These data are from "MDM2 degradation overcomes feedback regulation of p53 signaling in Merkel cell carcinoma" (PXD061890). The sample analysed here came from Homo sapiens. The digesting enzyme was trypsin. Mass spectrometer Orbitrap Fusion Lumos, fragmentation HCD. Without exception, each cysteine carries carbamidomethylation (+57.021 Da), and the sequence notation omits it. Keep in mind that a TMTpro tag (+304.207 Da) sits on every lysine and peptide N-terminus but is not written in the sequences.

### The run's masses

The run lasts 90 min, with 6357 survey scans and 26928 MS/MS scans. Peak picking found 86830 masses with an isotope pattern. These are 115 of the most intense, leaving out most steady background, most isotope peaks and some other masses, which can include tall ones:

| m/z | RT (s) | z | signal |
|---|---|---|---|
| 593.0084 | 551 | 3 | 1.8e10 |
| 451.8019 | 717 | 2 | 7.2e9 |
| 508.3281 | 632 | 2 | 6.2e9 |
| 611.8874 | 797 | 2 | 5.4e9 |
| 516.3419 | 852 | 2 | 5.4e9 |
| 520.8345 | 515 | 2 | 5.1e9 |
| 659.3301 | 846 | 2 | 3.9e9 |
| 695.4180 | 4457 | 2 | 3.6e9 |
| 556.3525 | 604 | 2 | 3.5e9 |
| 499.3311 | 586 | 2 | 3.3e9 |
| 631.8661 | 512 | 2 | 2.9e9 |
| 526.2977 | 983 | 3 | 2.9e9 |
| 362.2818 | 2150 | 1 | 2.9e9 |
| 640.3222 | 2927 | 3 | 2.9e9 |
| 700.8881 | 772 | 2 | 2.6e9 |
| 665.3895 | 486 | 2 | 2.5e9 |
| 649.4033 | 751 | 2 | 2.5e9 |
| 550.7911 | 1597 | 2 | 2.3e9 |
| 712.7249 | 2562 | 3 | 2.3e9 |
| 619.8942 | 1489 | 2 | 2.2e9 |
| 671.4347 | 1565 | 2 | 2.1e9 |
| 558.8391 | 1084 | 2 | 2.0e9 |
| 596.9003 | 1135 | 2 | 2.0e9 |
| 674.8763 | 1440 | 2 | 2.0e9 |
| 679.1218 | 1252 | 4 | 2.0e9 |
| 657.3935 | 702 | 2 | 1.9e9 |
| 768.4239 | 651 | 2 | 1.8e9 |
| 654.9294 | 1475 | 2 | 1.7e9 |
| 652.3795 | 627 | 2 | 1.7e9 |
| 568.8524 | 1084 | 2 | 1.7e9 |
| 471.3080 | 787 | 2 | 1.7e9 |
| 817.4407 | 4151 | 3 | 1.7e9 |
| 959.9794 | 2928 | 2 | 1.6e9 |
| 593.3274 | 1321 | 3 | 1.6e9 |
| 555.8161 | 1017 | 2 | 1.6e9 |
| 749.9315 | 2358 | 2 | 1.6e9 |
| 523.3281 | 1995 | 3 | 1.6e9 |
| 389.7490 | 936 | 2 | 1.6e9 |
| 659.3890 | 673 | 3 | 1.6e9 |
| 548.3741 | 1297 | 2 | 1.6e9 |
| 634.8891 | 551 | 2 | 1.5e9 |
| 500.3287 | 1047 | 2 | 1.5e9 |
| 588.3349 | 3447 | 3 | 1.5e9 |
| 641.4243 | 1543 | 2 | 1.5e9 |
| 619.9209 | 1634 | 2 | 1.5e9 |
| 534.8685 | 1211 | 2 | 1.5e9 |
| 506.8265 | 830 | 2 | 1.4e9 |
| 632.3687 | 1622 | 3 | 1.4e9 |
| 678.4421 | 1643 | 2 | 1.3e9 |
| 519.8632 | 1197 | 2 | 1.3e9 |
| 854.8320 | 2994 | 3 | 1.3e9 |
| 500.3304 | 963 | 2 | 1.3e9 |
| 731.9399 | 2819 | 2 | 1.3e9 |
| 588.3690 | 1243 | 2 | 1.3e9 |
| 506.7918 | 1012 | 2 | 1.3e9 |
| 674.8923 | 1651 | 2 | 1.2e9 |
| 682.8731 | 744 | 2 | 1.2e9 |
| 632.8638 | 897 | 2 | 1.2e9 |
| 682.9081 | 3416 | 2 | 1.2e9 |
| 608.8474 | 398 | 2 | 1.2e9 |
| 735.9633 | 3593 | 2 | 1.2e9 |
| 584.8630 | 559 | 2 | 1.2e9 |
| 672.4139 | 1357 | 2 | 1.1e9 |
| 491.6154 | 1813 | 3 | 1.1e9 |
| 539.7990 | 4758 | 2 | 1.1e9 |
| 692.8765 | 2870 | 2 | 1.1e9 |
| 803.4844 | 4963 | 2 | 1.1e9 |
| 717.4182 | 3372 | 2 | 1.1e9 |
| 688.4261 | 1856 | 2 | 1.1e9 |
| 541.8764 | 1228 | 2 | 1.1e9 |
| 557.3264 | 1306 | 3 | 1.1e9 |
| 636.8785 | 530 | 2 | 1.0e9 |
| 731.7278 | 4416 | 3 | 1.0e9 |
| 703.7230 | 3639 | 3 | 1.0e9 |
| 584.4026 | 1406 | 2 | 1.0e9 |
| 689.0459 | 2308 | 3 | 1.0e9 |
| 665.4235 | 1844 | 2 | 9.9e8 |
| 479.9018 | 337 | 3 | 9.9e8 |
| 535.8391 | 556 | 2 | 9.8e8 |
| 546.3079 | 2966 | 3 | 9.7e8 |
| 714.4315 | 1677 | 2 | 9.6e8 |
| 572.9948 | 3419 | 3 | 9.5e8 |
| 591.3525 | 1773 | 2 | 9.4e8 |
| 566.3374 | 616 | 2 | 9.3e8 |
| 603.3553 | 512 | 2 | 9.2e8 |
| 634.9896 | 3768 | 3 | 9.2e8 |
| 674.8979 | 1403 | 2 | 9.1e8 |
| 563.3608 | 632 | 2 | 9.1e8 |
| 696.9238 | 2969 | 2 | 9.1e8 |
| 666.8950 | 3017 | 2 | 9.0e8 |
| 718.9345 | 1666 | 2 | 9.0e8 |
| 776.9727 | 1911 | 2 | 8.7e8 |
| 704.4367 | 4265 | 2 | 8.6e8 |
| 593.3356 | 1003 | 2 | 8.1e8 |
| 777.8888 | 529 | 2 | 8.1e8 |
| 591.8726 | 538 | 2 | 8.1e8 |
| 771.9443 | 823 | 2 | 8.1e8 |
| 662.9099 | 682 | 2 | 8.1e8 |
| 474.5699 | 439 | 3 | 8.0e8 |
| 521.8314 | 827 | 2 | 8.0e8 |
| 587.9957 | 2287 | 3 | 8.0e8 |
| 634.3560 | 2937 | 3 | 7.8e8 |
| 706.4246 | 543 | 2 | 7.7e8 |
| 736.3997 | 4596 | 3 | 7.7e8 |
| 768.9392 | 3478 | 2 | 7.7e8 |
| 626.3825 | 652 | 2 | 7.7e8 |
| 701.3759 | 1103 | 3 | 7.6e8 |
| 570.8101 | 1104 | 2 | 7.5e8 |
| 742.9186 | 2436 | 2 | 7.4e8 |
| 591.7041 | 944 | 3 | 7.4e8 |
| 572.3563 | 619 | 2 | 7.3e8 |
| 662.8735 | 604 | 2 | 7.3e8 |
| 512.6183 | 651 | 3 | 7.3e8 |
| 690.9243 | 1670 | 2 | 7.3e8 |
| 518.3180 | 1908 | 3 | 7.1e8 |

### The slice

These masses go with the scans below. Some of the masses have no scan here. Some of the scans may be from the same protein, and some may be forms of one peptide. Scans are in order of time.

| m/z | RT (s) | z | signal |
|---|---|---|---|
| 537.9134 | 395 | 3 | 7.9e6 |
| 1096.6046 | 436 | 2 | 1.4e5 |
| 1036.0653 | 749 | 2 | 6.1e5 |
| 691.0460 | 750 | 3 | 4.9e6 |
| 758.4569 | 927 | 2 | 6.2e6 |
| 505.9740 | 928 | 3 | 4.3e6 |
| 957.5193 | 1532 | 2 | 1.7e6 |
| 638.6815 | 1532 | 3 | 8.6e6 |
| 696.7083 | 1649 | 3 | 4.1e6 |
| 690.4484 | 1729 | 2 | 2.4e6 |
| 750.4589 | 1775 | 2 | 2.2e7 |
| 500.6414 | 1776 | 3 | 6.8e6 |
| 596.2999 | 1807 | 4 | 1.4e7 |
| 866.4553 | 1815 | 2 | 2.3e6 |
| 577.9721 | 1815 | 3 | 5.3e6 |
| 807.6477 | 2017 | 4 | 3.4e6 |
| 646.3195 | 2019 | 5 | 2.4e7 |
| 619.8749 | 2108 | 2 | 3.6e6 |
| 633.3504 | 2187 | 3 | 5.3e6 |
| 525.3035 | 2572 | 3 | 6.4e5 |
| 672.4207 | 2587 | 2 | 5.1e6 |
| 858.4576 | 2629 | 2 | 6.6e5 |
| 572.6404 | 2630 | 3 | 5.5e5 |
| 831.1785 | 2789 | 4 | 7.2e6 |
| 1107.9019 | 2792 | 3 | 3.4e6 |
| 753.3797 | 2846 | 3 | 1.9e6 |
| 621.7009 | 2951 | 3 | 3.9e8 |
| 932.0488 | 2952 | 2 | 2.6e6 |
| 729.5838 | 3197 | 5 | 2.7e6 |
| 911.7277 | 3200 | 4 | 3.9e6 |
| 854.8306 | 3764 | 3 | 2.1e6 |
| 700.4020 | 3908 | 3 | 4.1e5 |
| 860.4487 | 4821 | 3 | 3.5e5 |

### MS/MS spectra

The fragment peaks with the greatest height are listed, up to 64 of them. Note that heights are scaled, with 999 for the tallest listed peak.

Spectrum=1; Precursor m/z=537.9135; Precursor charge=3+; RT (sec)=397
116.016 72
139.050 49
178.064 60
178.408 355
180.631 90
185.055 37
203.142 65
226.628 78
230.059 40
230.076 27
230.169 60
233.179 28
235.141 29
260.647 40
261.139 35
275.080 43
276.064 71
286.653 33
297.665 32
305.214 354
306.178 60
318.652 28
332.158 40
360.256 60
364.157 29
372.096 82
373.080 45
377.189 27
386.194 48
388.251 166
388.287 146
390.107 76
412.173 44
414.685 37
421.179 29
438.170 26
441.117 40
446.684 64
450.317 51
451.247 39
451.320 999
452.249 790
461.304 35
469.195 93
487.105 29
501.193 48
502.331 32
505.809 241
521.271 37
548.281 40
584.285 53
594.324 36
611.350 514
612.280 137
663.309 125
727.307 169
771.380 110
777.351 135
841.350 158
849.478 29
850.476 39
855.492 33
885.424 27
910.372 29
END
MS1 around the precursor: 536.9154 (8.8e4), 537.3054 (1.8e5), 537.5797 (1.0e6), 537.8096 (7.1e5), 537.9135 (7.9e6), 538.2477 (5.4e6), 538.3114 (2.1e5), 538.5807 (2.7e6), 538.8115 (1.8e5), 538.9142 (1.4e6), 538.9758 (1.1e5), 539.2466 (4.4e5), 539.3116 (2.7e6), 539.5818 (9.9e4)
Peptide candidates:
  M(ox)CDNCCK 0.99
Protein: ATP-dependent DNA helicase Q1 (RECQL, P46063)
Marked peaks: 230.08 = int(DN); 275.08 = int(NC); 276.06 = int(CD); 297.67 = y2-NH3++; 305.21 = whole tag; 306.18 = y2++; 386.19 = y3++; 390.11 = int(CDN); 451.32 = y1; 452.25 = b1; 548.28 = b2-CH4SO; 584.29 = a2; 594.32 = y2-NH3; 611.35 = y2; 612.28 = b2; 663.31 = b3-CH4SO; 727.31 = b3; 771.38 = y3; 777.35 = b4-CH4SO; 841.35 = b4; 885.42 = y4

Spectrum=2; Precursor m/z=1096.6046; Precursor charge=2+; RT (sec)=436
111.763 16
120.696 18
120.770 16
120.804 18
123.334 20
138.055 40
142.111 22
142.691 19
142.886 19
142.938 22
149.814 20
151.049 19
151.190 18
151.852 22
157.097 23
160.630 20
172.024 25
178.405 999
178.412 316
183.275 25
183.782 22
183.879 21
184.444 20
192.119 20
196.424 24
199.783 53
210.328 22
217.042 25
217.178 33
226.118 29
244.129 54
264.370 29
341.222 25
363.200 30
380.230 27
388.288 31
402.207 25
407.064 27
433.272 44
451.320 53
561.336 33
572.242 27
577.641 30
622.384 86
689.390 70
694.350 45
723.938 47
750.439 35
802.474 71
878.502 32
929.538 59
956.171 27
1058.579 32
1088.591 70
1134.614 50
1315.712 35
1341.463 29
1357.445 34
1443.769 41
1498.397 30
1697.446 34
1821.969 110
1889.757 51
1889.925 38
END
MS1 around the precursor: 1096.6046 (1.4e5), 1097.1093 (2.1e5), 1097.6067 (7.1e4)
Peptide candidates:
  QQQLQQQQQQGNK 0.90
Protein: Microtubule cross-linking factor 3 (MTCL3, Q5TF21)
Marked peaks: 433.27 = b1; 451.32 = y1; 561.34 = b2; 622.38 = y3; 689.39 = b3; 750.44 = y4; 802.47 = b4; 878.50 = y5; 1134.61 = y7

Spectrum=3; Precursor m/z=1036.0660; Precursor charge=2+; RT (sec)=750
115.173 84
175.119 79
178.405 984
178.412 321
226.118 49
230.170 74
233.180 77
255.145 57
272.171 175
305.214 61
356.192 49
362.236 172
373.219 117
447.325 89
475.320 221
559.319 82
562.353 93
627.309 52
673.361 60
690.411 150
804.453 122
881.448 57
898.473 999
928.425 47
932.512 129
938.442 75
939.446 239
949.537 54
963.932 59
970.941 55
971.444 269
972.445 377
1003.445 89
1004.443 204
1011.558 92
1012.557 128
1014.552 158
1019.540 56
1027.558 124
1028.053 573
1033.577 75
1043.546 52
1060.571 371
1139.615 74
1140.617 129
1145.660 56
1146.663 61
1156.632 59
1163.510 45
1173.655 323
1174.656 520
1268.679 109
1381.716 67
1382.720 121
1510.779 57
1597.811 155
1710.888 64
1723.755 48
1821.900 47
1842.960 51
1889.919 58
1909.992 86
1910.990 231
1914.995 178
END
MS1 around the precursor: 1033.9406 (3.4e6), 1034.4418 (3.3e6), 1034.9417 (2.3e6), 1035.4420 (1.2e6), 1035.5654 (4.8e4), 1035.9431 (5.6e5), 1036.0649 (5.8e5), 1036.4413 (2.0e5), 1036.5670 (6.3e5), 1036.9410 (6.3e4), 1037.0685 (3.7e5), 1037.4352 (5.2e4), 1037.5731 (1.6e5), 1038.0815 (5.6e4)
Peptide candidates:
  GLSQNQQIPQNSVTPR 0.99
Protein: Protein ELYS (AHCTF1, Q8WYP5)
Marked peaks: 175.12 = y1; 255.15 = y2-NH3; 272.17 = y2; 305.21 = whole tag; 356.19 = y3-NH3; 362.24 = b1; 373.22 = y3; 447.33 = a2; 475.32 = b2; 559.32 = y5; 562.35 = b3; 627.31 = int(PQNSVT); 673.36 = y6; 690.41 = b4; 804.45 = b5; 881.45 = y8-NH3; 898.47 = y8; 932.51 = b6; 1011.56 = y9; 1027.56 = precursor-NH3++; 1043.55 = b7-NH3; 1060.57 = b7; 1139.62 = y10; 1145.66 = a8; 1146.66 = a8 isotope; 1156.63 = b8-NH3; 1173.66 = b8; 1381.72 = y12

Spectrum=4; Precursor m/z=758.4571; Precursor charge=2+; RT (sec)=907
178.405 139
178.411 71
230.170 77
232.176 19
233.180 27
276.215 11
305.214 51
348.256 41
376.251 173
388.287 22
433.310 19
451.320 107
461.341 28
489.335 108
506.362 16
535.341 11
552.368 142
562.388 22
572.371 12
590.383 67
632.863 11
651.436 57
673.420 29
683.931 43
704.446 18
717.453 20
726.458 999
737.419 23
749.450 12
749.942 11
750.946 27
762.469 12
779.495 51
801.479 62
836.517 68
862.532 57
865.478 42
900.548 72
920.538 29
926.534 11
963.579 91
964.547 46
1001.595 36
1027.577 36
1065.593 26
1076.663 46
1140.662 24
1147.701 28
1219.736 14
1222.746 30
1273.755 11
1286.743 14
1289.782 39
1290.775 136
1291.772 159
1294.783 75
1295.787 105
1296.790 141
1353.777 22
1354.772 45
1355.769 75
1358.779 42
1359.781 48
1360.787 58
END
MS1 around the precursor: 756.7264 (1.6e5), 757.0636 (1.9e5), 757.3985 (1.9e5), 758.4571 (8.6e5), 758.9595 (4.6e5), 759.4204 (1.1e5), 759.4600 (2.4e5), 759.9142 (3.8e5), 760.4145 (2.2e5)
Peptide candidates:
  AITM(ox)QVTK 0.99
Protein: ATP-dependent DNA helicase Q1 (RECQL, P46063)
Marked peaks: 305.21 = whole tag; 348.26 = a1; 376.25 = b1; 433.31 = y1-H2O; 451.32 = y1; 461.34 = a2; 489.34 = b2; 535.34 = y2-NH3; 552.37 = y2; 562.39 = a3; 572.37 = b3-H2O; 590.38 = b3; 651.44 = y3; 673.42 = b4-CH4SO; 726.46 = precursor-CH4SO++; 737.42 = b4; 749.45 = precursor-H2O++; 749.94 = precursor-NH3++; 762.47 = y4-NH3; 779.50 = y4; 801.48 = b5-CH4SO; 862.53 = y5-CH4SO; 865.48 = b5; 900.55 = b6-CH4SO; 926.53 = y5; 963.58 = y6-CH4SO; 964.55 = b6; 1001.60 = b7-CH4SO; 1027.58 = y6; 1065.59 = b7; 1076.66 = y7-CH4SO; 1140.66 = y7

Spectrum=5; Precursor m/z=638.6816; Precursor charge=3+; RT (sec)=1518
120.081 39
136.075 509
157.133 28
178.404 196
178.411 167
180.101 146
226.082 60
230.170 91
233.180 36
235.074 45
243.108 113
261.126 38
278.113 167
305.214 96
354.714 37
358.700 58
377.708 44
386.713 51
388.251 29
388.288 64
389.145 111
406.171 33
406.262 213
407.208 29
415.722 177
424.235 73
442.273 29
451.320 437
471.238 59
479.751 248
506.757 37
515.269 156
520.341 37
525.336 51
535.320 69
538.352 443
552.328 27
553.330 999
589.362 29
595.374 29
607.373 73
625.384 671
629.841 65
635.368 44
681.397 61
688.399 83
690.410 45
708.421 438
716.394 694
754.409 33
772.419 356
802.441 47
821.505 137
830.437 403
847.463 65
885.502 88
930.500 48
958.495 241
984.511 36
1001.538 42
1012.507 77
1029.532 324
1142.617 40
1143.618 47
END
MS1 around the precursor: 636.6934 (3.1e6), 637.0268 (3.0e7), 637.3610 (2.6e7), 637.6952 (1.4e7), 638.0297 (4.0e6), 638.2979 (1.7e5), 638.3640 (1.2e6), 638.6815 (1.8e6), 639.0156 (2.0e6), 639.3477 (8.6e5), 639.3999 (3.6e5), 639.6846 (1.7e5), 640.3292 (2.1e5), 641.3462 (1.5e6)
Peptide candidates:
  TFYNQAIM(ox)SSK 0.99
Protein: Methylcrotonoyl-CoA carboxylase beta chain, mitochondrial (MCCC2, Q9HCC0)
Marked peaks: 120.08 = imm F; 136.08 = imm Y; 235.07 = int(M(ox)S); 243.11 = int(NQ); 261.13 = int(IM(ox)); 278.11 = int(YN); 305.21 = whole tag; 354.71 = y4-CH4SO++; 377.71 = y4-H2O++; 386.71 = y4++; 406.17 = int(YNQ); 406.26 = b1; 451.32 = y1; 520.34 = y2-H2O; 525.34 = a2; 535.32 = b2-H2O; 538.35 = y2; 553.33 = b2; 607.37 = y3-H2O; 625.38 = y3; 688.40 = a3; 708.42 = y4-CH4SO; 716.39 = b3; 754.41 = y4-H2O; 772.42 = y4; 802.44 = a4; 821.51 = y5-CH4SO; 830.44 = b4; 885.50 = y5; 930.50 = a5; 958.50 = b5; 1001.54 = a6; 1012.51 = b6-NH3; 1029.53 = b6; 1142.62 = b7; 1143.62 = b7 isotope

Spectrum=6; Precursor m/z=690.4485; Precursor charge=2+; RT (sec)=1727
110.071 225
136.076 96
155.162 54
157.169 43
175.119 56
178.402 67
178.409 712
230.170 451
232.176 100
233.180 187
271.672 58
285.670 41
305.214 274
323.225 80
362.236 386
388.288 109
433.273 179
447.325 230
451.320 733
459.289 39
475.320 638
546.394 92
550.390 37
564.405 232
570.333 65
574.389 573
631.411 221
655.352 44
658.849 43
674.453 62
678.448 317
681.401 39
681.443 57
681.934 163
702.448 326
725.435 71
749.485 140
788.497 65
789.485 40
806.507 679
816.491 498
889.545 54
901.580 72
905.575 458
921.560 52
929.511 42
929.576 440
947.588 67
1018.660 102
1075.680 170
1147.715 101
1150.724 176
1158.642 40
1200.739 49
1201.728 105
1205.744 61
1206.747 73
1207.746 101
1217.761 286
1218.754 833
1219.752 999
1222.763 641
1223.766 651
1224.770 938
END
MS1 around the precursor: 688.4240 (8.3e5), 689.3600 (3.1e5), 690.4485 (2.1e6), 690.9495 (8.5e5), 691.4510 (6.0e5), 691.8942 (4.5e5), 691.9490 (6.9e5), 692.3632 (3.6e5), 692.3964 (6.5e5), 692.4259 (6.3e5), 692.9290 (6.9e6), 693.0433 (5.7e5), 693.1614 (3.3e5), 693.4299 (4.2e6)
Peptide candidates:
  GIVGANLK 0.99
Protein: Methylcrotonoyl-CoA carboxylase beta chain, mitochondrial (MCCC2, Q9HCC0)
Marked peaks: 305.21 = whole tag; 362.24 = b1; 447.33 = a2; 451.32 = y1; 475.32 = b2; 546.39 = a3; 564.41 = y2; 574.39 = b3; 631.41 = b4; 674.45 = a5; 678.45 = y3; 681.44 = precursor-H2O++; 681.93 = precursor-NH3++; 702.45 = b5; 749.49 = y4; 788.50 = a6; 789.49 = y5-NH3; 806.51 = y5; 816.49 = b6; 901.58 = a7; 905.58 = y6; 929.58 = b7; 1018.66 = y7

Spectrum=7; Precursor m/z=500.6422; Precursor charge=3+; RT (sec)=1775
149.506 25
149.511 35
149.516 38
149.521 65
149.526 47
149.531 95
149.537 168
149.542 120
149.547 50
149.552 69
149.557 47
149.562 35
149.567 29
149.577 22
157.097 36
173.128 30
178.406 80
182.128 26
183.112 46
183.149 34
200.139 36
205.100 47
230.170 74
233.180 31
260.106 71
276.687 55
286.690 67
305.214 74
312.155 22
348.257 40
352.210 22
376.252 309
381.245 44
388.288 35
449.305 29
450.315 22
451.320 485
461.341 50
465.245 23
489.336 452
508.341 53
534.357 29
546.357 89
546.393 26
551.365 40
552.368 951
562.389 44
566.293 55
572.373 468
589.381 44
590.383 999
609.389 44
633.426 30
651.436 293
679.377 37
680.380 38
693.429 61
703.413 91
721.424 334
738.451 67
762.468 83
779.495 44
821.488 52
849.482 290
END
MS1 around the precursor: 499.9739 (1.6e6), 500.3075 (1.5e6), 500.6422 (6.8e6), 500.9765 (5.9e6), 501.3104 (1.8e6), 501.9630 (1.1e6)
Compared with scan 4, the neutral mass is about 15.99 Da lighter. The peaks in common include scan 4's b1, b2, b3, y1, y2, y3 and y4. Moved by the same mass: scan 4's b4 to 721.42, b5 to 849.48.
Peptide candidates:
  AITMQVTK 0.99
Protein: ATP-dependent DNA helicase Q1 (RECQL, P46063)
Marked peaks: 260.11 = int(MQ); 276.69 = y2++; 305.21 = whole tag; 348.26 = a1; 376.25 = b1; 381.25 = y4-H2O++; 451.32 = y1; 461.34 = a2; 489.34 = b2; 534.36 = y2-H2O; 552.37 = y2; 562.39 = a3; 572.37 = b3-H2O; 590.38 = b3; 633.43 = y3-H2O; 651.44 = y3; 693.43 = a4; 703.41 = b4-H2O; 721.42 = b4; 762.47 = y4-NH3; 779.50 = y4; 821.49 = a5; 849.48 = b5

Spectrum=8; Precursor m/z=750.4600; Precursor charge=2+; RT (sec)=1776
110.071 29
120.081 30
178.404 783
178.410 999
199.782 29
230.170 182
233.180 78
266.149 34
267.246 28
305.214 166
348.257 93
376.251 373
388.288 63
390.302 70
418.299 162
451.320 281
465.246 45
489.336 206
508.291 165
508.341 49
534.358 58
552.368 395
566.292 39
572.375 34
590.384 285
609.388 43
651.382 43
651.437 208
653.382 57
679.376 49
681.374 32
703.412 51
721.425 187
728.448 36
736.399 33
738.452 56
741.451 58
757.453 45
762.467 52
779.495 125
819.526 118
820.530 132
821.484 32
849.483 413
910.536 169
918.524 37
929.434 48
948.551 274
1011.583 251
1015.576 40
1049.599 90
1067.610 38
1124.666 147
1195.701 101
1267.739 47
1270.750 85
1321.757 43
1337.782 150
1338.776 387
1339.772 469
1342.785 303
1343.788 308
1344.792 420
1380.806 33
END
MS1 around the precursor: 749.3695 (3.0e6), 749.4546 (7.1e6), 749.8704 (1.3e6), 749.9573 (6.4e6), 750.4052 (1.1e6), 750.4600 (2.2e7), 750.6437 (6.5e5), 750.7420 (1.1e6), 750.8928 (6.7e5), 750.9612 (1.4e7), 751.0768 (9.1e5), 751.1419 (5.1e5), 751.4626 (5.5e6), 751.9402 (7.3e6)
The same neutral mass as scan 7, in a different charge state and at about the same time. Recurring here: that scan's b2, b3, b4, b5, y1, y2, y3 and y4.
Peptide candidates:
  AITMQVTK 0.99
Protein: ATP-dependent DNA helicase Q1 (RECQL, P46063)
Marked peaks: 305.21 = whole tag; 348.26 = a1; 376.25 = b1; 451.32 = y1; 489.34 = b2; 534.36 = y2-H2O; 552.37 = y2; 572.38 = b3-H2O; 590.38 = b3; 651.44 = y3; 703.41 = b4-H2O; 721.43 = b4; 741.45 = precursor-H2O++; 762.47 = y4-NH3; 779.50 = y4; 821.48 = a5; 849.48 = b5; 910.54 = y5; 948.55 = b6; 1011.58 = y6; 1049.60 = b7; 1124.67 = y7

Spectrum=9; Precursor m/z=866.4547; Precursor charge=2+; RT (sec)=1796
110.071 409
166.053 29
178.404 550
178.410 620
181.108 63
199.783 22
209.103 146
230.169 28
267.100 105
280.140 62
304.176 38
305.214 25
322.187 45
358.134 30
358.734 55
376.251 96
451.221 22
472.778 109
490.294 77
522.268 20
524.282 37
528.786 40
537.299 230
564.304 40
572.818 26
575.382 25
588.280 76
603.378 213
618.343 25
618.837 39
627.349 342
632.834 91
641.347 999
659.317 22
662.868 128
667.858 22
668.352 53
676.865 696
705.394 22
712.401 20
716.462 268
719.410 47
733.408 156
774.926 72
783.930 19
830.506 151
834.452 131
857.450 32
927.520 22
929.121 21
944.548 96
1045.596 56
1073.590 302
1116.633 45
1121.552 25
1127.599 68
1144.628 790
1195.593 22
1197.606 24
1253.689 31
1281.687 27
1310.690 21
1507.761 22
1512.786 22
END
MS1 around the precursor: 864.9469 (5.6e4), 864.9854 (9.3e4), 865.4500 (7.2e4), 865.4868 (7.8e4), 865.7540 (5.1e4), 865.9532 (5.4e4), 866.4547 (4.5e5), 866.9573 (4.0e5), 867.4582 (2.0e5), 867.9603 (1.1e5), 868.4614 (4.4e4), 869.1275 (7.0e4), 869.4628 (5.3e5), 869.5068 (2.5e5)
Peptide candidates:
  ANLLNNEAHAITM(ox) 0.99
Protein: ATP-dependent DNA helicase Q1 (RECQL, P46063)
Marked peaks: 110.07 = imm H; 166.05 = y1; 181.11 = int(AH-CO); 209.10 = int(AH); 267.10 = y2; 280.14 = int(AHA); 305.21 = whole tag; 322.19 = int(HAI); 358.13 = int(NNE); 376.25 = b1; 451.22 = y4; 490.29 = b2; 524.28 = y5-CH4SO; 575.38 = a3; 588.28 = y5; 603.38 = b3; 632.83 = b9-NH3++; 641.35 = b9++; 659.32 = y6; 667.86 = b10-H2O++; 668.35 = b10-NH3++; 676.87 = b10++; 716.46 = b4; 733.41 = b11++; 774.93 = b12-H2O++; 783.93 = b12++; 830.51 = b5; 834.45 = precursor-CH4SO++; 857.45 = precursor-H2O++; 927.52 = b6-NH3; 944.55 = b6; 1045.60 = a7; 1073.59 = b7; 1116.63 = a8; 1127.60 = b8-NH3; 1144.63 = b8; 1253.69 = a9; 1281.69 = b9

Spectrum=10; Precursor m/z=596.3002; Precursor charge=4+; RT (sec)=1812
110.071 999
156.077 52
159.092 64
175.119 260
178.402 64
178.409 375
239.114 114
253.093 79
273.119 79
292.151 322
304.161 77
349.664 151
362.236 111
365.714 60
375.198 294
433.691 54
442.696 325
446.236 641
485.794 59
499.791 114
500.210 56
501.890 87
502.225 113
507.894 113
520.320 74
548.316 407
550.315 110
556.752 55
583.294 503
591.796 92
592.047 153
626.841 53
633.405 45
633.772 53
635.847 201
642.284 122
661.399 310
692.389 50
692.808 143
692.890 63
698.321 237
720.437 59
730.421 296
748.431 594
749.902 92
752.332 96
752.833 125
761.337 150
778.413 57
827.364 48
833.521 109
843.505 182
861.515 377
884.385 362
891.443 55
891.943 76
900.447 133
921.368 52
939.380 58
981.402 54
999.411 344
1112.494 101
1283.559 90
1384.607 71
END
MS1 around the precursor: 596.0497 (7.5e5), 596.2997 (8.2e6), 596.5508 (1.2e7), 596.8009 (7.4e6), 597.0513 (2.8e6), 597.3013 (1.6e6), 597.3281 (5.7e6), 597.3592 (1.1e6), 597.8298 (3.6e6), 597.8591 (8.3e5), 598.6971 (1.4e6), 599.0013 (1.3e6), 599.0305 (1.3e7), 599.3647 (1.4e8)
Peptide candidates:
  GWLSLHTGNLDGEDHAAER 0.99
Protein: Small ribosomal subunit protein uS3m (MRPS24, Q96EL2)
Marked peaks: 110.07 = imm H; 159.09 = imm W; 175.12 = y1; 239.11 = int(HT); 253.09 = int(DH); 273.12 = int(TGN); 292.15 = y5++; 304.16 = y2; 349.66 = y6++; 362.24 = b1; 375.20 = y3; 433.69 = y8-H2O++; 442.70 = y8++; 446.24 = y4; 499.79 = b6++; 500.21 = y9++; 507.89 = y14+++; 520.32 = a2; 548.32 = b2; 550.32 = b7++; 556.75 = y10++; 583.29 = y5; 591.80 = precursor-H2O++++; 592.05 = precursor-NH3++++; 626.84 = b9-H2O++; 633.41 = a3; 633.77 = y12-NH3++; 635.85 = b9++; 642.28 = y12++; 661.40 = b3; 692.39 = b10++; 692.81 = y13++; 692.89 = b10++ isotope; 698.32 = y6; 720.44 = a4; 730.42 = b4-H2O; 748.43 = b4; 749.90 = b11++; 752.33 = y14-H2O++; 752.83 = y14-H2O++ isotope; 761.34 = y14++; 778.41 = b12++; 827.36 = y7; 833.52 = a5; 843.51 = b5-H2O; 861.52 = b5; 884.39 = y8; 891.44 = b14-H2O++; 891.94 = b14-H2O++ isotope; 900.45 = b14++; 981.40 = y9-H2O; 999.41 = y9; 1112.49 = y10; 1283.56 = y12; 1384.61 = y13

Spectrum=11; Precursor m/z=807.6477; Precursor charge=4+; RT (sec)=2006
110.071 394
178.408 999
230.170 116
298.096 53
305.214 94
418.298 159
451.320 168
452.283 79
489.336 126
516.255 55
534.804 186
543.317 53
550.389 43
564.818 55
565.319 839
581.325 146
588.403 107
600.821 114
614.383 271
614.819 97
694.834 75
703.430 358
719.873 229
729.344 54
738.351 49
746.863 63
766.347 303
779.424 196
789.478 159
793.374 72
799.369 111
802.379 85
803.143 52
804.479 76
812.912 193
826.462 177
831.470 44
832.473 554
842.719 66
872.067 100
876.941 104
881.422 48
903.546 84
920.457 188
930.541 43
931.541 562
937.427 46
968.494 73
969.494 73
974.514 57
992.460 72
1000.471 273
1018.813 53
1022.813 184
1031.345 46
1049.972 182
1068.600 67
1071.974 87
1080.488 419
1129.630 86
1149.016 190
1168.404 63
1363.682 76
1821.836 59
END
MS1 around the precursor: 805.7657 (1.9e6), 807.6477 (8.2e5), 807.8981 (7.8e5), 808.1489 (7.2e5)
Peptide candidates:
  IAVDEVHCCSQWGHDFRPDYK 0.99
Protein: ATP-dependent DNA helicase Q1 (RECQL, P46063)
Marked peaks: 110.07 = imm H; 298.10 = int(HC); 305.21 = whole tag; 418.30 = b1; 451.32 = y1; 489.34 = b2; 516.26 = int(DFRP); 534.80 = b7++; 565.32 = y6++; 588.40 = b3; 614.38 = y2; 614.82 = b8++; 694.83 = b9++; 703.43 = b4; 719.87 = y9++; 729.34 = b10-H2O++; 738.35 = b10++; 766.35 = y15+++; 793.37 = b11-H2O++; 799.37 = y16+++; 802.38 = b11++; 803.14 = precursor-H2O++++; 804.48 = a5; 812.91 = y10++; 826.46 = y4; 832.47 = b5; 872.07 = b19+++; 876.94 = y11++; 903.55 = a6; 920.46 = y12++; 931.54 = b6; 937.43 = y20+++; 992.46 = b14++; 1000.47 = y13++; 1049.97 = b15++; 1068.60 = b7; 1071.97 = y14-NH3++; 1080.49 = y14++; 1129.63 = y6; 1149.02 = y15++

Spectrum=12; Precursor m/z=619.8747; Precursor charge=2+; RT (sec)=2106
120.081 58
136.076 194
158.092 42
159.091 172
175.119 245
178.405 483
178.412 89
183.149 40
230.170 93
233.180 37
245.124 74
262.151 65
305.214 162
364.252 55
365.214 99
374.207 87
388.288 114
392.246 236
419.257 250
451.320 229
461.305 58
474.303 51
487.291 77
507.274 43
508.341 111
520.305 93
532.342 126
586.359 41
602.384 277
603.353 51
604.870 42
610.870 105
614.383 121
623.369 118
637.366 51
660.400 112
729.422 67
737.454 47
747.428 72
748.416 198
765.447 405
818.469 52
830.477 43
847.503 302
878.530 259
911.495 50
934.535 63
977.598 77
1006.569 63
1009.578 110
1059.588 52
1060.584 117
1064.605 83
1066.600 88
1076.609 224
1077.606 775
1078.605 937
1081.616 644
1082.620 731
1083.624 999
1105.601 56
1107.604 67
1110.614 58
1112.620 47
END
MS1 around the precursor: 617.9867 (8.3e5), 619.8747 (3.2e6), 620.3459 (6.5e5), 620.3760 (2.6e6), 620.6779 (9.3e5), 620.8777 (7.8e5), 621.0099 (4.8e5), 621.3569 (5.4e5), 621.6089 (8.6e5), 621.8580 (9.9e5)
Peptide candidates:
  SPLYLVSR 0.99
Protein: Protein ELYS (AHCTF1, Q8WYP5)
Marked peaks: 136.08 = imm Y; 158.09 = y1-NH3; 175.12 = y1; 245.12 = y2-NH3; 262.15 = y2; 305.21 = whole tag; 364.25 = a1; 374.21 = int(PLY); 392.25 = b1; 461.31 = a2; 474.30 = y4; 487.29 = int(PLYL); 586.36 = int(PLYLV); 602.38 = b3; 610.87 = precursor-H2O++; 637.37 = y5; 737.45 = a4; 747.43 = b4-H2O; 765.45 = b4; 830.48 = y7-NH3; 847.50 = y7; 878.53 = b5; 977.60 = b6

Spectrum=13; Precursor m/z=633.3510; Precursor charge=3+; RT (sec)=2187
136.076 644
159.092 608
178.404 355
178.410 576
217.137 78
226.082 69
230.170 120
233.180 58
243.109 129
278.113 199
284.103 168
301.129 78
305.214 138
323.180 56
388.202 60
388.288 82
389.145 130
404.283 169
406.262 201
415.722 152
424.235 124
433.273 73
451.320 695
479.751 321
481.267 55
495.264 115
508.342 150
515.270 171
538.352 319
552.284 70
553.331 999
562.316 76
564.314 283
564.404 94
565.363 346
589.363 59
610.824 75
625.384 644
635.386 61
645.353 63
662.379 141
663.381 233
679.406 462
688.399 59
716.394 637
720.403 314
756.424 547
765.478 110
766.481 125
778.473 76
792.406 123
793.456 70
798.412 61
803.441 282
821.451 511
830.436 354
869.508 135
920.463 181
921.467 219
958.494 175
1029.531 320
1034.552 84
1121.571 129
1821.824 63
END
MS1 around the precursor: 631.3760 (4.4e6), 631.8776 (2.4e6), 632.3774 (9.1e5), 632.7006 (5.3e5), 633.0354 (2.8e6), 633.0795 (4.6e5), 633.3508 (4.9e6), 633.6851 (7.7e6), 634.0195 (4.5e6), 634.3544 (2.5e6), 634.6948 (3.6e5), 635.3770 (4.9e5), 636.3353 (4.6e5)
Relative to scan 5, this peptide measures about 15.99 Da lighter. Shared peaks include scan 5's b2, b3, b4, b5, b6, y1, y2 and y3. Moved by the same mass: scan 5's y4 to 756.42, y5 to 869.51.
Peptide candidates:
  TFYNQAIMSSK 0.99
Protein: Methylcrotonoyl-CoA carboxylase beta chain, mitochondrial (MCCC2, Q9HCC0)
Marked peaks: 136.08 = imm Y; 243.11 = int(NQ); 278.11 = int(YN); 305.21 = whole tag; 406.26 = b1; 451.32 = y1; 538.35 = y2; 553.33 = b2; 625.38 = y3; 688.40 = a3; 716.39 = b3; 756.42 = y4; 830.44 = b4; 869.51 = y5; 958.49 = b5; 1029.53 = b6

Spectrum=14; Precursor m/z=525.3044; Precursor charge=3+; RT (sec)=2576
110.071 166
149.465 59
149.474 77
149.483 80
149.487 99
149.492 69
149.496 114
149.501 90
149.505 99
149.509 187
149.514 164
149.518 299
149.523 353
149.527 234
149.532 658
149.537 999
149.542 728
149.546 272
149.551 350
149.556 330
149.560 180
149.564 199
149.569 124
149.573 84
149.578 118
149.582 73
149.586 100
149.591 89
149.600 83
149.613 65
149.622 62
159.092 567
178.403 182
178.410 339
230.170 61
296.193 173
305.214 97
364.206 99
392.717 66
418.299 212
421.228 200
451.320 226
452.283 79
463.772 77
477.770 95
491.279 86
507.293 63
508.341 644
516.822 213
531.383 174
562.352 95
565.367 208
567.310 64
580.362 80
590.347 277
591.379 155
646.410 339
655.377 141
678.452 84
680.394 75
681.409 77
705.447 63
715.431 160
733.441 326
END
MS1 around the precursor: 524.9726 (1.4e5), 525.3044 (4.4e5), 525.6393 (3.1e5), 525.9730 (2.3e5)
Peptide candidates:
  LIDSWM(ox)GK 0.99
Protein: ATP-dependent DNA helicase Q1 (RECQL, P46063)
Marked peaks: 159.09 = imm W; 305.21 = whole tag; 418.30 = b1; 421.23 = y4++; 451.32 = y1; 508.34 = y2; 531.38 = b2; 591.38 = y3-CH4SO; 646.41 = b3; 655.38 = y3; 705.45 = a4; 715.43 = b4-H2O; 733.44 = b4

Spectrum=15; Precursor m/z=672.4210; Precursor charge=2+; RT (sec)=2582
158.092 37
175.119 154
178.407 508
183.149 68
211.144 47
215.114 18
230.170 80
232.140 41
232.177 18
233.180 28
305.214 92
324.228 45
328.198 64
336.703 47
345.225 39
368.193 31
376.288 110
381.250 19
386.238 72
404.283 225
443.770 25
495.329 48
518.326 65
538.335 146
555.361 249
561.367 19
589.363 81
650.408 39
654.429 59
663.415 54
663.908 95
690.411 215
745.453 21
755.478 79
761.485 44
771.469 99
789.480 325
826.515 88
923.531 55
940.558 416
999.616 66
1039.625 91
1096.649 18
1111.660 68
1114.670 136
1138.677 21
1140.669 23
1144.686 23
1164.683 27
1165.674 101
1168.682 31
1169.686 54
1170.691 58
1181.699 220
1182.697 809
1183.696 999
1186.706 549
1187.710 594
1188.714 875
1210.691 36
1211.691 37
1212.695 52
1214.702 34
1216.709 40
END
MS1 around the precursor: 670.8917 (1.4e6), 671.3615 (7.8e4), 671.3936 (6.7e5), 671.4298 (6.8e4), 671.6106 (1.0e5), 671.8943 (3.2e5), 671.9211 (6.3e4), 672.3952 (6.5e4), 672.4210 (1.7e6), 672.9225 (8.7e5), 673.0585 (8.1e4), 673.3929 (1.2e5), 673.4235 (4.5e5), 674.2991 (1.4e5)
Peptide candidates:
  VNATVPLLGR 0.99
Protein: Mitogen-activated protein kinase-binding protein 1 (MAPKBP1, O60336)
Marked peaks: 158.09 = y1-NH3; 175.12 = y1; 215.11 = y2-NH3; 232.14 = y2; 305.21 = whole tag; 324.23 = int(PLL); 328.20 = y3-NH3; 345.23 = y3; 376.29 = a1; 381.25 = int(PLLG); 404.28 = b1; 518.33 = b2; 538.34 = y5-NH3; 555.36 = y5; 561.37 = a3; 589.36 = b3; 654.43 = y6; 663.42 = precursor-H2O++; 663.91 = precursor-NH3++; 690.41 = b4; 755.48 = y7; 761.49 = a5; 771.47 = b5-H2O; 789.48 = b5; 826.52 = y8; 923.53 = y9-NH3; 940.56 = y9; 999.62 = b7

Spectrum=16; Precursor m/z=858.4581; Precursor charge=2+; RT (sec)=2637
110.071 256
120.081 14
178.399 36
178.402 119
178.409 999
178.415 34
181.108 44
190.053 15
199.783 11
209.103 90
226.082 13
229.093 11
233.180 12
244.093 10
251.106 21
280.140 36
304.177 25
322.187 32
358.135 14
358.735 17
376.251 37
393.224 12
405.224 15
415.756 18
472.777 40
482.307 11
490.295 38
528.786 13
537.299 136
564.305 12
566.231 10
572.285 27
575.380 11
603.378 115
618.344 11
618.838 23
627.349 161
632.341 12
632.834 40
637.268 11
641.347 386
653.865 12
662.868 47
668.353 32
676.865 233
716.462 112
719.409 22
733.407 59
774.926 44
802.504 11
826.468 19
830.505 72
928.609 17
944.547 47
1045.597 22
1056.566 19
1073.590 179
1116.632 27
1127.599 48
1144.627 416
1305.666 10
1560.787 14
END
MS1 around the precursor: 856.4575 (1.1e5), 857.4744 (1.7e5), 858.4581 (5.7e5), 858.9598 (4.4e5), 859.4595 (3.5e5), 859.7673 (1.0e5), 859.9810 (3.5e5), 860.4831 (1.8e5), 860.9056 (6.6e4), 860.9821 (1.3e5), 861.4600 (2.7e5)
Against scan 9, this peptide measures about 15.99 Da lighter. The peaks in common include that scan's b4, b5, b6, b7, b8, b9++, b10++ and b11++. Moved by the same mass: that scan's y2 to 251.11, y5 to 572.29.
Peptide candidates:
  ANLLNNEAHAITM 0.99
Protein: ATP-dependent DNA helicase Q1 (RECQL, P46063)
Marked peaks: 110.07 = imm H; 181.11 = int(AH-CO); 209.10 = int(AH); 226.08 = int(NE-H2O); 229.09 = int(NN); 244.09 = int(NE); 251.11 = y2; 280.14 = int(AHA); 322.19 = int(HAI); 358.14 = int(NNE); 376.25 = b1; 393.22 = int(AHAI); 490.30 = b2; 572.29 = y5; 575.38 = a3; 603.38 = b3; 632.34 = b9-H2O++; 632.83 = b9-NH3++; 641.35 = b9++; 668.35 = b10-NH3++; 676.87 = b10++; 716.46 = b4; 733.41 = b11++; 774.93 = b12-H2O++; 830.51 = b5; 944.55 = b6; 1045.60 = a7; 1056.57 = b7-NH3; 1073.59 = b7; 1116.63 = a8; 1127.60 = b8-NH3; 1144.63 = b8

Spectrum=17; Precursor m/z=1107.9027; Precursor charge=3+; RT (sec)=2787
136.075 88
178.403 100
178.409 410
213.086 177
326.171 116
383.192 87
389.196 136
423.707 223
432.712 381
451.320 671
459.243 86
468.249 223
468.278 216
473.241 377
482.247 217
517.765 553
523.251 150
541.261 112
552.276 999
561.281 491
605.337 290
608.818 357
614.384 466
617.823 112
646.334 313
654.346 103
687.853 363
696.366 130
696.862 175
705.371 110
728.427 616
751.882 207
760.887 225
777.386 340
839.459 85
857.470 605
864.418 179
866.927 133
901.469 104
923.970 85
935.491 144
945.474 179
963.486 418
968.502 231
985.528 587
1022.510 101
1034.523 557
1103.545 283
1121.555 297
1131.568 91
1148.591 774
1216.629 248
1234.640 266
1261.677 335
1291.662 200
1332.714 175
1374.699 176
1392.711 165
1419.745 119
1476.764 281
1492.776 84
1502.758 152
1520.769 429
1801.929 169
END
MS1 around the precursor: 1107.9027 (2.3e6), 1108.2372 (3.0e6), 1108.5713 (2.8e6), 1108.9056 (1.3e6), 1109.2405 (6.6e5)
Peptide candidates:
  YHGDSVASLGTQPDLGSALYQENYK 0.99
Protein: Methylcrotonoyl-CoA carboxylase beta chain, mitochondrial (MCCC2, Q9HCC0)
Marked peaks: 136.08 = imm Y; 213.09 = int(PD); 326.17 = int(PDL); 383.19 = int(PDLG); 389.20 = b4++; 423.71 = b5-H2O++; 432.71 = b5++; 451.32 = y1; 468.28 = b1; 473.24 = b6-H2O++; 482.25 = b6++; 517.77 = b7++; 541.26 = int(PDLGSA); 552.28 = b8-H2O++; 561.28 = b8++; 605.34 = b2; 608.82 = b9-H2O++; 614.38 = y2; 617.82 = b9++; 646.33 = b10++; 687.85 = b11-H2O++; 696.86 = b11++; 728.43 = y3; 751.88 = b12-H2O++; 760.89 = b12++; 777.39 = b4; 839.46 = y4-H2O; 857.47 = y4; 864.42 = b5; 866.93 = b14++; 901.47 = y13++; 935.49 = a6; 945.47 = b6-H2O; 963.49 = b6; 968.50 = y5-NH3; 985.53 = y5; 1022.51 = b18-NH3++; 1034.52 = b7; 1103.55 = b8-H2O; 1121.56 = b8; 1131.57 = y6-NH3; 1148.59 = y6; 1216.63 = b9-H2O; 1234.64 = b9; 1261.68 = y7; 1291.66 = b10; 1332.71 = y8; 1374.70 = b11-H2O; 1392.71 = b11; 1419.75 = y9; 1476.76 = y10; 1492.78 = a12; 1502.76 = b12-H2O; 1520.77 = b12; 1801.93 = y13

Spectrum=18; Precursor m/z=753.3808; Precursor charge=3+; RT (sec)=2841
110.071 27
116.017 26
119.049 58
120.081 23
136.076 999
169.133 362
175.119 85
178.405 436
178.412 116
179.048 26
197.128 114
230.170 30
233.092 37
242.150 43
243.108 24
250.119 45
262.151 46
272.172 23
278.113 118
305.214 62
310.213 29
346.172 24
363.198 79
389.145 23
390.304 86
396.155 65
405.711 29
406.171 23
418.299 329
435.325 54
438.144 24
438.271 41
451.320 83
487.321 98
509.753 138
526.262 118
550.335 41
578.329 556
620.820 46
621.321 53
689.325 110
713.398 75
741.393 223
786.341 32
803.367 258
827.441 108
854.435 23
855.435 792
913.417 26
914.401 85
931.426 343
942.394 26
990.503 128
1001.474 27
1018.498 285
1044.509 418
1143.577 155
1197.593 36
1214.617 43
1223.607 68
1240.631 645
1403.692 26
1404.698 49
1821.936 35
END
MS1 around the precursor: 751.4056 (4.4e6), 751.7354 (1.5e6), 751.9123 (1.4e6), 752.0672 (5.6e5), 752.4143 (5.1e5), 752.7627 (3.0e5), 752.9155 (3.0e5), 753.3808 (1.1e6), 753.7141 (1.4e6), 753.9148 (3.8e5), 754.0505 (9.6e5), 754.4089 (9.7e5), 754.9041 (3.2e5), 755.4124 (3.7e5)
Peptide candidates:
  LCYNYPVIQNYYTSR 0.99
Protein: Protein ELYS (AHCTF1, Q8WYP5)
Marked peaks: 136.08 = imm Y; 169.13 = int(PV-CO); 175.12 = y1; 197.13 = int(PV); 242.15 = int(IQ); 243.11 = int(QN); 250.12 = int(YN-CO); 262.15 = y2; 278.11 = int(YN); 305.21 = whole tag; 310.21 = int(PVI); 346.17 = y3-NH3; 363.20 = y3; 390.30 = a1; 406.17 = int(QNY); 418.30 = b1; 438.14 = int(CYN); 438.27 = int(PVIQ); 526.26 = y4; 550.34 = a2; 578.33 = b2; 620.82 = y10++; 621.32 = y10++ isotope; 689.33 = y5; 713.40 = a3; 741.39 = b3; 786.34 = y6-NH3; 803.37 = y6; 827.44 = a4; 855.44 = b4; 913.42 = y7-H2O; 914.40 = y7-NH3; 931.43 = y7; 990.50 = a5; 1001.47 = b5-NH3; 1018.50 = b5; 1044.51 = y8; 1143.58 = y9; 1197.59 = b7-NH3; 1214.62 = b7; 1223.61 = y10-NH3; 1240.63 = y10; 1403.69 = y11

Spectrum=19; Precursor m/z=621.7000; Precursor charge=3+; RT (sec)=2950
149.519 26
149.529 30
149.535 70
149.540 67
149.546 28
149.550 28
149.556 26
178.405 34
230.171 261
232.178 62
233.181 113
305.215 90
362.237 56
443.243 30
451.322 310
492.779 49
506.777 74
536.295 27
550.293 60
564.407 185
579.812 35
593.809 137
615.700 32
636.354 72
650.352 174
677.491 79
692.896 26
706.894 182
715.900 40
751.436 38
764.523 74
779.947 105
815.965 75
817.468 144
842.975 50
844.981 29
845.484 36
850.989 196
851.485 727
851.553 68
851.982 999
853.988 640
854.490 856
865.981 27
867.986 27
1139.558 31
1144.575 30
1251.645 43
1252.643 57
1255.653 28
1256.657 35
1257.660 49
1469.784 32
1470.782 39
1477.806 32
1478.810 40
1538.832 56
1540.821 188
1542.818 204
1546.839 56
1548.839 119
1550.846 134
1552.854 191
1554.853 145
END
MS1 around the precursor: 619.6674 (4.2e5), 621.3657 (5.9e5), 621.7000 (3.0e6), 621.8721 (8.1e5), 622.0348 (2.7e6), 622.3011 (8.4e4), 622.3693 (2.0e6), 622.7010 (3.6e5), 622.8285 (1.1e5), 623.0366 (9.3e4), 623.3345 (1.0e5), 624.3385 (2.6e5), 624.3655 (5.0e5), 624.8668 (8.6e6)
Peptide candidates:
  RTTYAN(deam)SSLIK 0.90
Protein: Cyclin-dependent kinase 19 (CDK19, Q9BWU1)
Marked peaks: 305.22 = whole tag; 451.32 = y1; 506.78 = b6++; 550.29 = b7++; 564.41 = y2; 593.81 = b8++; 615.70 = precursor-H2O+++; 650.35 = b9++; 677.49 = y3; 692.90 = y10-H2O++; 706.89 = b10++; 764.52 = y4; 851.55 = y5

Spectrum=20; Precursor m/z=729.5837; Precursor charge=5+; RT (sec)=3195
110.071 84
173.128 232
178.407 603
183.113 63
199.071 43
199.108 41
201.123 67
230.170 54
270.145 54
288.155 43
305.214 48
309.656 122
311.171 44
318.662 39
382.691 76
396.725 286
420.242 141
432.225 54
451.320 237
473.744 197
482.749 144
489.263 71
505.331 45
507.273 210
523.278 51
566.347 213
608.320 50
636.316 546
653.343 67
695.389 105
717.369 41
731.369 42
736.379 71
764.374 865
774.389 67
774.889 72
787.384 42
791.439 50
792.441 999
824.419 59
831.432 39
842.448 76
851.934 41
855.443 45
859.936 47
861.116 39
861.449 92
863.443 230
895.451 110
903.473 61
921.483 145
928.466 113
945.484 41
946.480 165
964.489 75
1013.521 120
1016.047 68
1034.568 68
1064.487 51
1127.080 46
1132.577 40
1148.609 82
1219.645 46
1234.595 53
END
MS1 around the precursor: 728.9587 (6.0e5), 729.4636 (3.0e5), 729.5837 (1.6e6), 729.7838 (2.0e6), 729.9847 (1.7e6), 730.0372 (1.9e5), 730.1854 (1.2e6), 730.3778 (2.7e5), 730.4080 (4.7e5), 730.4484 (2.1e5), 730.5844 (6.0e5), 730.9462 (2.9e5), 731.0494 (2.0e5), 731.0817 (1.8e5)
Peptide candidates:
  DSEQVTVSLQNLGIHAGAYHANLEPEDK 0.99
Protein: ATP-dependent DNA helicase Q1 (RECQL, P46063)
Marked peaks: 110.07 = imm H; 173.13 = int(VT-CO); 183.11 = int(VT-H2O); 201.12 = int(VT); 270.15 = int(TVS-H2O); 288.16 = int(TVS); 305.21 = whole tag; 396.73 = y4++; 420.24 = b1; 451.32 = y1; 489.26 = b2-H2O; 507.27 = b2; 566.35 = y2; 608.32 = a3; 636.32 = b3; 695.39 = y3; 736.38 = a4; 764.37 = b4; 792.44 = y4; 824.42 = y12++; 859.94 = y13++; 861.12 = y21+++; 861.45 = y21+++ isotope; 863.44 = b5; 903.47 = y5-H2O; 921.48 = y5; 928.47 = y14++; 946.48 = b6-H2O; 964.49 = b6; 1013.52 = y16++; 1034.57 = y6; 1127.08 = y18++; 1132.58 = b8-H2O; 1148.61 = y7; 1219.65 = y8

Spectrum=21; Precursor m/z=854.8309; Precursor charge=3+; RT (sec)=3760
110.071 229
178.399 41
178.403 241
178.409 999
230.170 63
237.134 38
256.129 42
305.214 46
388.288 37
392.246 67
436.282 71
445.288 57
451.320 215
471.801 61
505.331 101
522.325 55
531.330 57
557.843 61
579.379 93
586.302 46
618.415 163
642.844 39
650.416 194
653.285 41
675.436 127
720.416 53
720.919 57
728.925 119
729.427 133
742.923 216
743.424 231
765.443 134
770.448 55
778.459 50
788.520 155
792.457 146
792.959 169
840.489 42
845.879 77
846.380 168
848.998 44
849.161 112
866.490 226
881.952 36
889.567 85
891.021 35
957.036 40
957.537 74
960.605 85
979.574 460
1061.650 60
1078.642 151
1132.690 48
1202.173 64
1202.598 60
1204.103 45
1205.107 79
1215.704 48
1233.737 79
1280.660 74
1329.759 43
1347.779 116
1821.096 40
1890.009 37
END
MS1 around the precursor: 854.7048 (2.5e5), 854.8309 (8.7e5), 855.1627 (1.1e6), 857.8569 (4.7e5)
Peptide candidates:
  SLIGLTATATNHVLTDAQK 0.99
Protein: ATP-dependent DNA helicase Q1 (RECQL, P46063)
Marked peaks: 110.07 = imm H; 237.13 = int(HV); 305.21 = whole tag; 392.25 = b1; 451.32 = y1; 505.33 = b2; 579.38 = y2; 618.42 = b3; 650.42 = y3; 675.44 = b4; 742.92 = b12++; 743.42 = b12++ isotope; 765.44 = y4; 788.52 = b5; 792.46 = b13++; 792.96 = b13++ isotope; 840.49 = b14-NH3++; 849.00 = b14++; 849.16 = precursor-NH3+++; 866.49 = y5; 889.57 = b6; 957.04 = b16++; 957.54 = b16++ isotope; 960.61 = b7; 979.57 = y6; 1061.65 = b8; 1078.64 = y7; 1132.69 = b9; 1215.70 = y8; 1233.74 = b10; 1347.78 = b11

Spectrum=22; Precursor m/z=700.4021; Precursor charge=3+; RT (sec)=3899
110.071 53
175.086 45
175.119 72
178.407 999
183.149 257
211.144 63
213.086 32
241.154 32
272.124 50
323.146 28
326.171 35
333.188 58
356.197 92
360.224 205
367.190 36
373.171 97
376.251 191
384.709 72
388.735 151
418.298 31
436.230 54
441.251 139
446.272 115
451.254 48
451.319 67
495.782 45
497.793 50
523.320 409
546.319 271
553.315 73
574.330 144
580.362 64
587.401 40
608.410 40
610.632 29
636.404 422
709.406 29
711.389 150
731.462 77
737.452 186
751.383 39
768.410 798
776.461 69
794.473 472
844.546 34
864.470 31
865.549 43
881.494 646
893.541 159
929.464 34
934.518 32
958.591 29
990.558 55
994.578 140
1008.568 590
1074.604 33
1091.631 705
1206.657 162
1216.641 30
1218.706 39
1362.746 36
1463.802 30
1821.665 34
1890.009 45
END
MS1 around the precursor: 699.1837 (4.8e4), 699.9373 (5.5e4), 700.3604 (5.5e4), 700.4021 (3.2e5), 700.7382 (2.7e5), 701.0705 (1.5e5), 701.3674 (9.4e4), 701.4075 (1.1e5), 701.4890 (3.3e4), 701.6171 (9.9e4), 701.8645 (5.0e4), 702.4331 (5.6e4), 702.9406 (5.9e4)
Peptide candidates:
  AFLTGVDPILGHQLSAR 0.99
Protein: Integrator complex subunit 5 (INTS5, Q6P9B9)
Marked peaks: 110.07 = imm H; 175.12 = y1; 183.15 = int(PI-CO); 211.14 = int(PI); 213.09 = int(DP); 272.12 = int(GVD); 323.15 = int(GHQ); 326.17 = int(DPI); 333.19 = y3; 356.20 = y6++; 373.17 = int(TGVD); 376.25 = b1; 384.71 = y7++; 436.23 = int(LGHQ); 441.25 = y8++; 446.27 = y4; 497.79 = y9++; 523.32 = b2; 546.32 = y10++; 574.33 = y5; 608.41 = a3; 636.40 = b3; 711.39 = y6; 737.45 = b4; 751.38 = y7-NH3; 768.41 = y7; 776.46 = b5-H2O; 794.47 = b5; 864.47 = y8-NH3; 865.55 = a6; 881.49 = y8; 893.54 = b6; 990.56 = b7-H2O; 994.58 = y9; 1008.57 = b7; 1074.60 = y10-NH3; 1091.63 = y10; 1206.66 = y11; 1218.71 = b9; 1362.75 = y13; 1463.80 = y14

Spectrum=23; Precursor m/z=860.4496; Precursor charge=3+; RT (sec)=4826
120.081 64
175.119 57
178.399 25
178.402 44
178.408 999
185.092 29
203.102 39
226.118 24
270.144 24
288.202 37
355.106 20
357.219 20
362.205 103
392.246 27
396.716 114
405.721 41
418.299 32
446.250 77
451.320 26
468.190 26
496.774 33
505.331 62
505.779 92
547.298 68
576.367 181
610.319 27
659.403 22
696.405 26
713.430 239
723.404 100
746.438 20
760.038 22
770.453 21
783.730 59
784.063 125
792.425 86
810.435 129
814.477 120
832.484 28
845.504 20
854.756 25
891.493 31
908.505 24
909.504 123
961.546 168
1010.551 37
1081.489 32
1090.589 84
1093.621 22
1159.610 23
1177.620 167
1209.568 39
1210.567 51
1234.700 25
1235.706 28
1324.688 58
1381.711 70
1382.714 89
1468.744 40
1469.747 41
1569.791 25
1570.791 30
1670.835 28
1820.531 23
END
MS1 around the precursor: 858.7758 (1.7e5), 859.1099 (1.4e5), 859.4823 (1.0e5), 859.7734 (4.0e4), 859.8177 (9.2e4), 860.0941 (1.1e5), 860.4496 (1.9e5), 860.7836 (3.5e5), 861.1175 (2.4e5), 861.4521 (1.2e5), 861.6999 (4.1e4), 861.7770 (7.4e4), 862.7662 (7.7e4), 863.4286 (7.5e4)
Peptide candidates:
  SLAM(ox)SVTTSGFSEFTPQSILR 0.99
Protein: Protein ELYS (AHCTF1, Q8WYP5)
Marked peaks: 120.08 = imm F; 175.12 = y1; 185.09 = int(TT-H2O); 203.10 = int(TT); 226.12 = int(PQ); 288.20 = y2; 357.22 = y6++; 392.25 = b1; 505.33 = b2; 576.37 = b3; 659.40 = b4-CH4SO; 696.41 = y6-NH3; 713.43 = y6; 723.40 = b4; 746.44 = b5-CH4SO; 792.43 = b5-H2O; 810.44 = b5; 814.48 = y7; 845.50 = b6-CH4SO; 891.49 = b6-H2O; 909.50 = b6; 961.55 = y8; 1010.55 = b7; 1090.59 = y9; 1159.61 = y10-H2O; 1177.62 = y10; 1324.69 = y11; 1381.71 = y12; 1382.71 = y12 isotope; 1468.74 = y13; 1469.75 = y13 isotope; 1569.79 = y14; 1570.79 = y14 isotope; 1670.84 = y15

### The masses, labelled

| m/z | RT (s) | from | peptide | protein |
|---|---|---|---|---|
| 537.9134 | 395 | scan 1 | M(ox)CDNCCK | RECQL |
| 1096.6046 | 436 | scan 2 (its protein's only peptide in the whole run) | QQQLQQQQQQGNK | MTCL3 (rests on one peptide) |
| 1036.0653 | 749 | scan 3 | GLSQNQQIPQNSVTPR | AHCTF1 |
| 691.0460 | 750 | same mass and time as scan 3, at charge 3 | GLSQNQQIPQNSVTPR | AHCTF1 |
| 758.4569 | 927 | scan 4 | AITM(ox)QVTK | RECQL |
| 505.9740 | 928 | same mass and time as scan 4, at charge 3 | AITM(ox)QVTK | RECQL |
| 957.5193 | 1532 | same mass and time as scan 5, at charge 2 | TFYNQAIM(ox)SSK | MCCC2 |
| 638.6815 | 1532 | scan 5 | TFYNQAIM(ox)SSK | MCCC2 |
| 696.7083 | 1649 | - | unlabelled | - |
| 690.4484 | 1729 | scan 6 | GIVGANLK | MCCC2 |
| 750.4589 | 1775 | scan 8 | AITMQVTK | RECQL |
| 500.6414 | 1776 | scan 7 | AITMQVTK | RECQL |
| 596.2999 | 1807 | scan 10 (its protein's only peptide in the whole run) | GWLSLHTGNLDGEDHAAER | MRPS24 (rests on one peptide) |
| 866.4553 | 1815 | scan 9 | ANLLNNEAHAITM(ox) | RECQL |
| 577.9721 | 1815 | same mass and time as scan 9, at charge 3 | ANLLNNEAHAITM(ox) | RECQL |
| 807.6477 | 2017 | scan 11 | IAVDEVHCCSQWGHDFRPDYK | RECQL |
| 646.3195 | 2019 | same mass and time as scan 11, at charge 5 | IAVDEVHCCSQWGHDFRPDYK | RECQL |
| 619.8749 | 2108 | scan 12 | SPLYLVSR | AHCTF1 |
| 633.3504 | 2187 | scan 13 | TFYNQAIMSSK | MCCC2 |
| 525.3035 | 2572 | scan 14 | LIDSWM(ox)GK | RECQL |
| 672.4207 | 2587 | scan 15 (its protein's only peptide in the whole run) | VNATVPLLGR | MAPKBP1 (rests on one peptide) |
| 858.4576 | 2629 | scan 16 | ANLLNNEAHAITM | RECQL |
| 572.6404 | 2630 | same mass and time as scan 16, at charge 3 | ANLLNNEAHAITM | RECQL |
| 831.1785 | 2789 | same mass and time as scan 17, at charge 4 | YHGDSVASLGTQPDLGSALYQENYK | MCCC2 |
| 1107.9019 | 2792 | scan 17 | YHGDSVASLGTQPDLGSALYQENYK | MCCC2 |
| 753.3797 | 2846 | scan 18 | LCYNYPVIQNYYTSR | AHCTF1 |
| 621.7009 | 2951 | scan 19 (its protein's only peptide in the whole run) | RTTYAN(deam)SSLIK | CDK19 (rests on one peptide) |
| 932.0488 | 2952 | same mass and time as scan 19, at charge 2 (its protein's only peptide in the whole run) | RTTYAN(deam)SSLIK | CDK19 (rests on one peptide) |
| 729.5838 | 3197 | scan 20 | DSEQVTVSLQNLGIHAGAYHANLEPEDK | RECQL |
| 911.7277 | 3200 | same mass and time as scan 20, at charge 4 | DSEQVTVSLQNLGIHAGAYHANLEPEDK | RECQL |
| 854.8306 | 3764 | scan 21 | SLIGLTATATNHVLTDAQK | RECQL |
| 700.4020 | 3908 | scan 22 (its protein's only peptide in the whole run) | AFLTGVDPILGHQLSAR | INTS5 (rests on one peptide) |
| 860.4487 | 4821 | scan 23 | SLAM(ox)SVTTSGFSEFTPQSILR | AHCTF1 |

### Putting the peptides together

- Scans 1, 4, 7, 8, 9, 11, 14, 16, 20 and 21: 7 peptides of ATP-dependent DNA helicase Q1 (RECQL, P46063). These scans cover residues 216-236, 249-267, 326-353, 474-480, 515-522 and 576-592 of its 649 residues.
- Scans 3, 12, 18 and 23: 4 peptides of Protein ELYS (AHCTF1, Q8WYP5). These scans cover residues 692-706, 1142-1149, 1184-1204 and 1795-1810 of its 2266 residues.
- Scans 5, 6, 13 and 17: 3 peptides of Methylcrotonoyl-CoA carboxylase beta chain, mitochondrial (MCCC2, Q9HCC0). These scans cover residues 23-47, 194-204 and 319-326 of its 563 residues.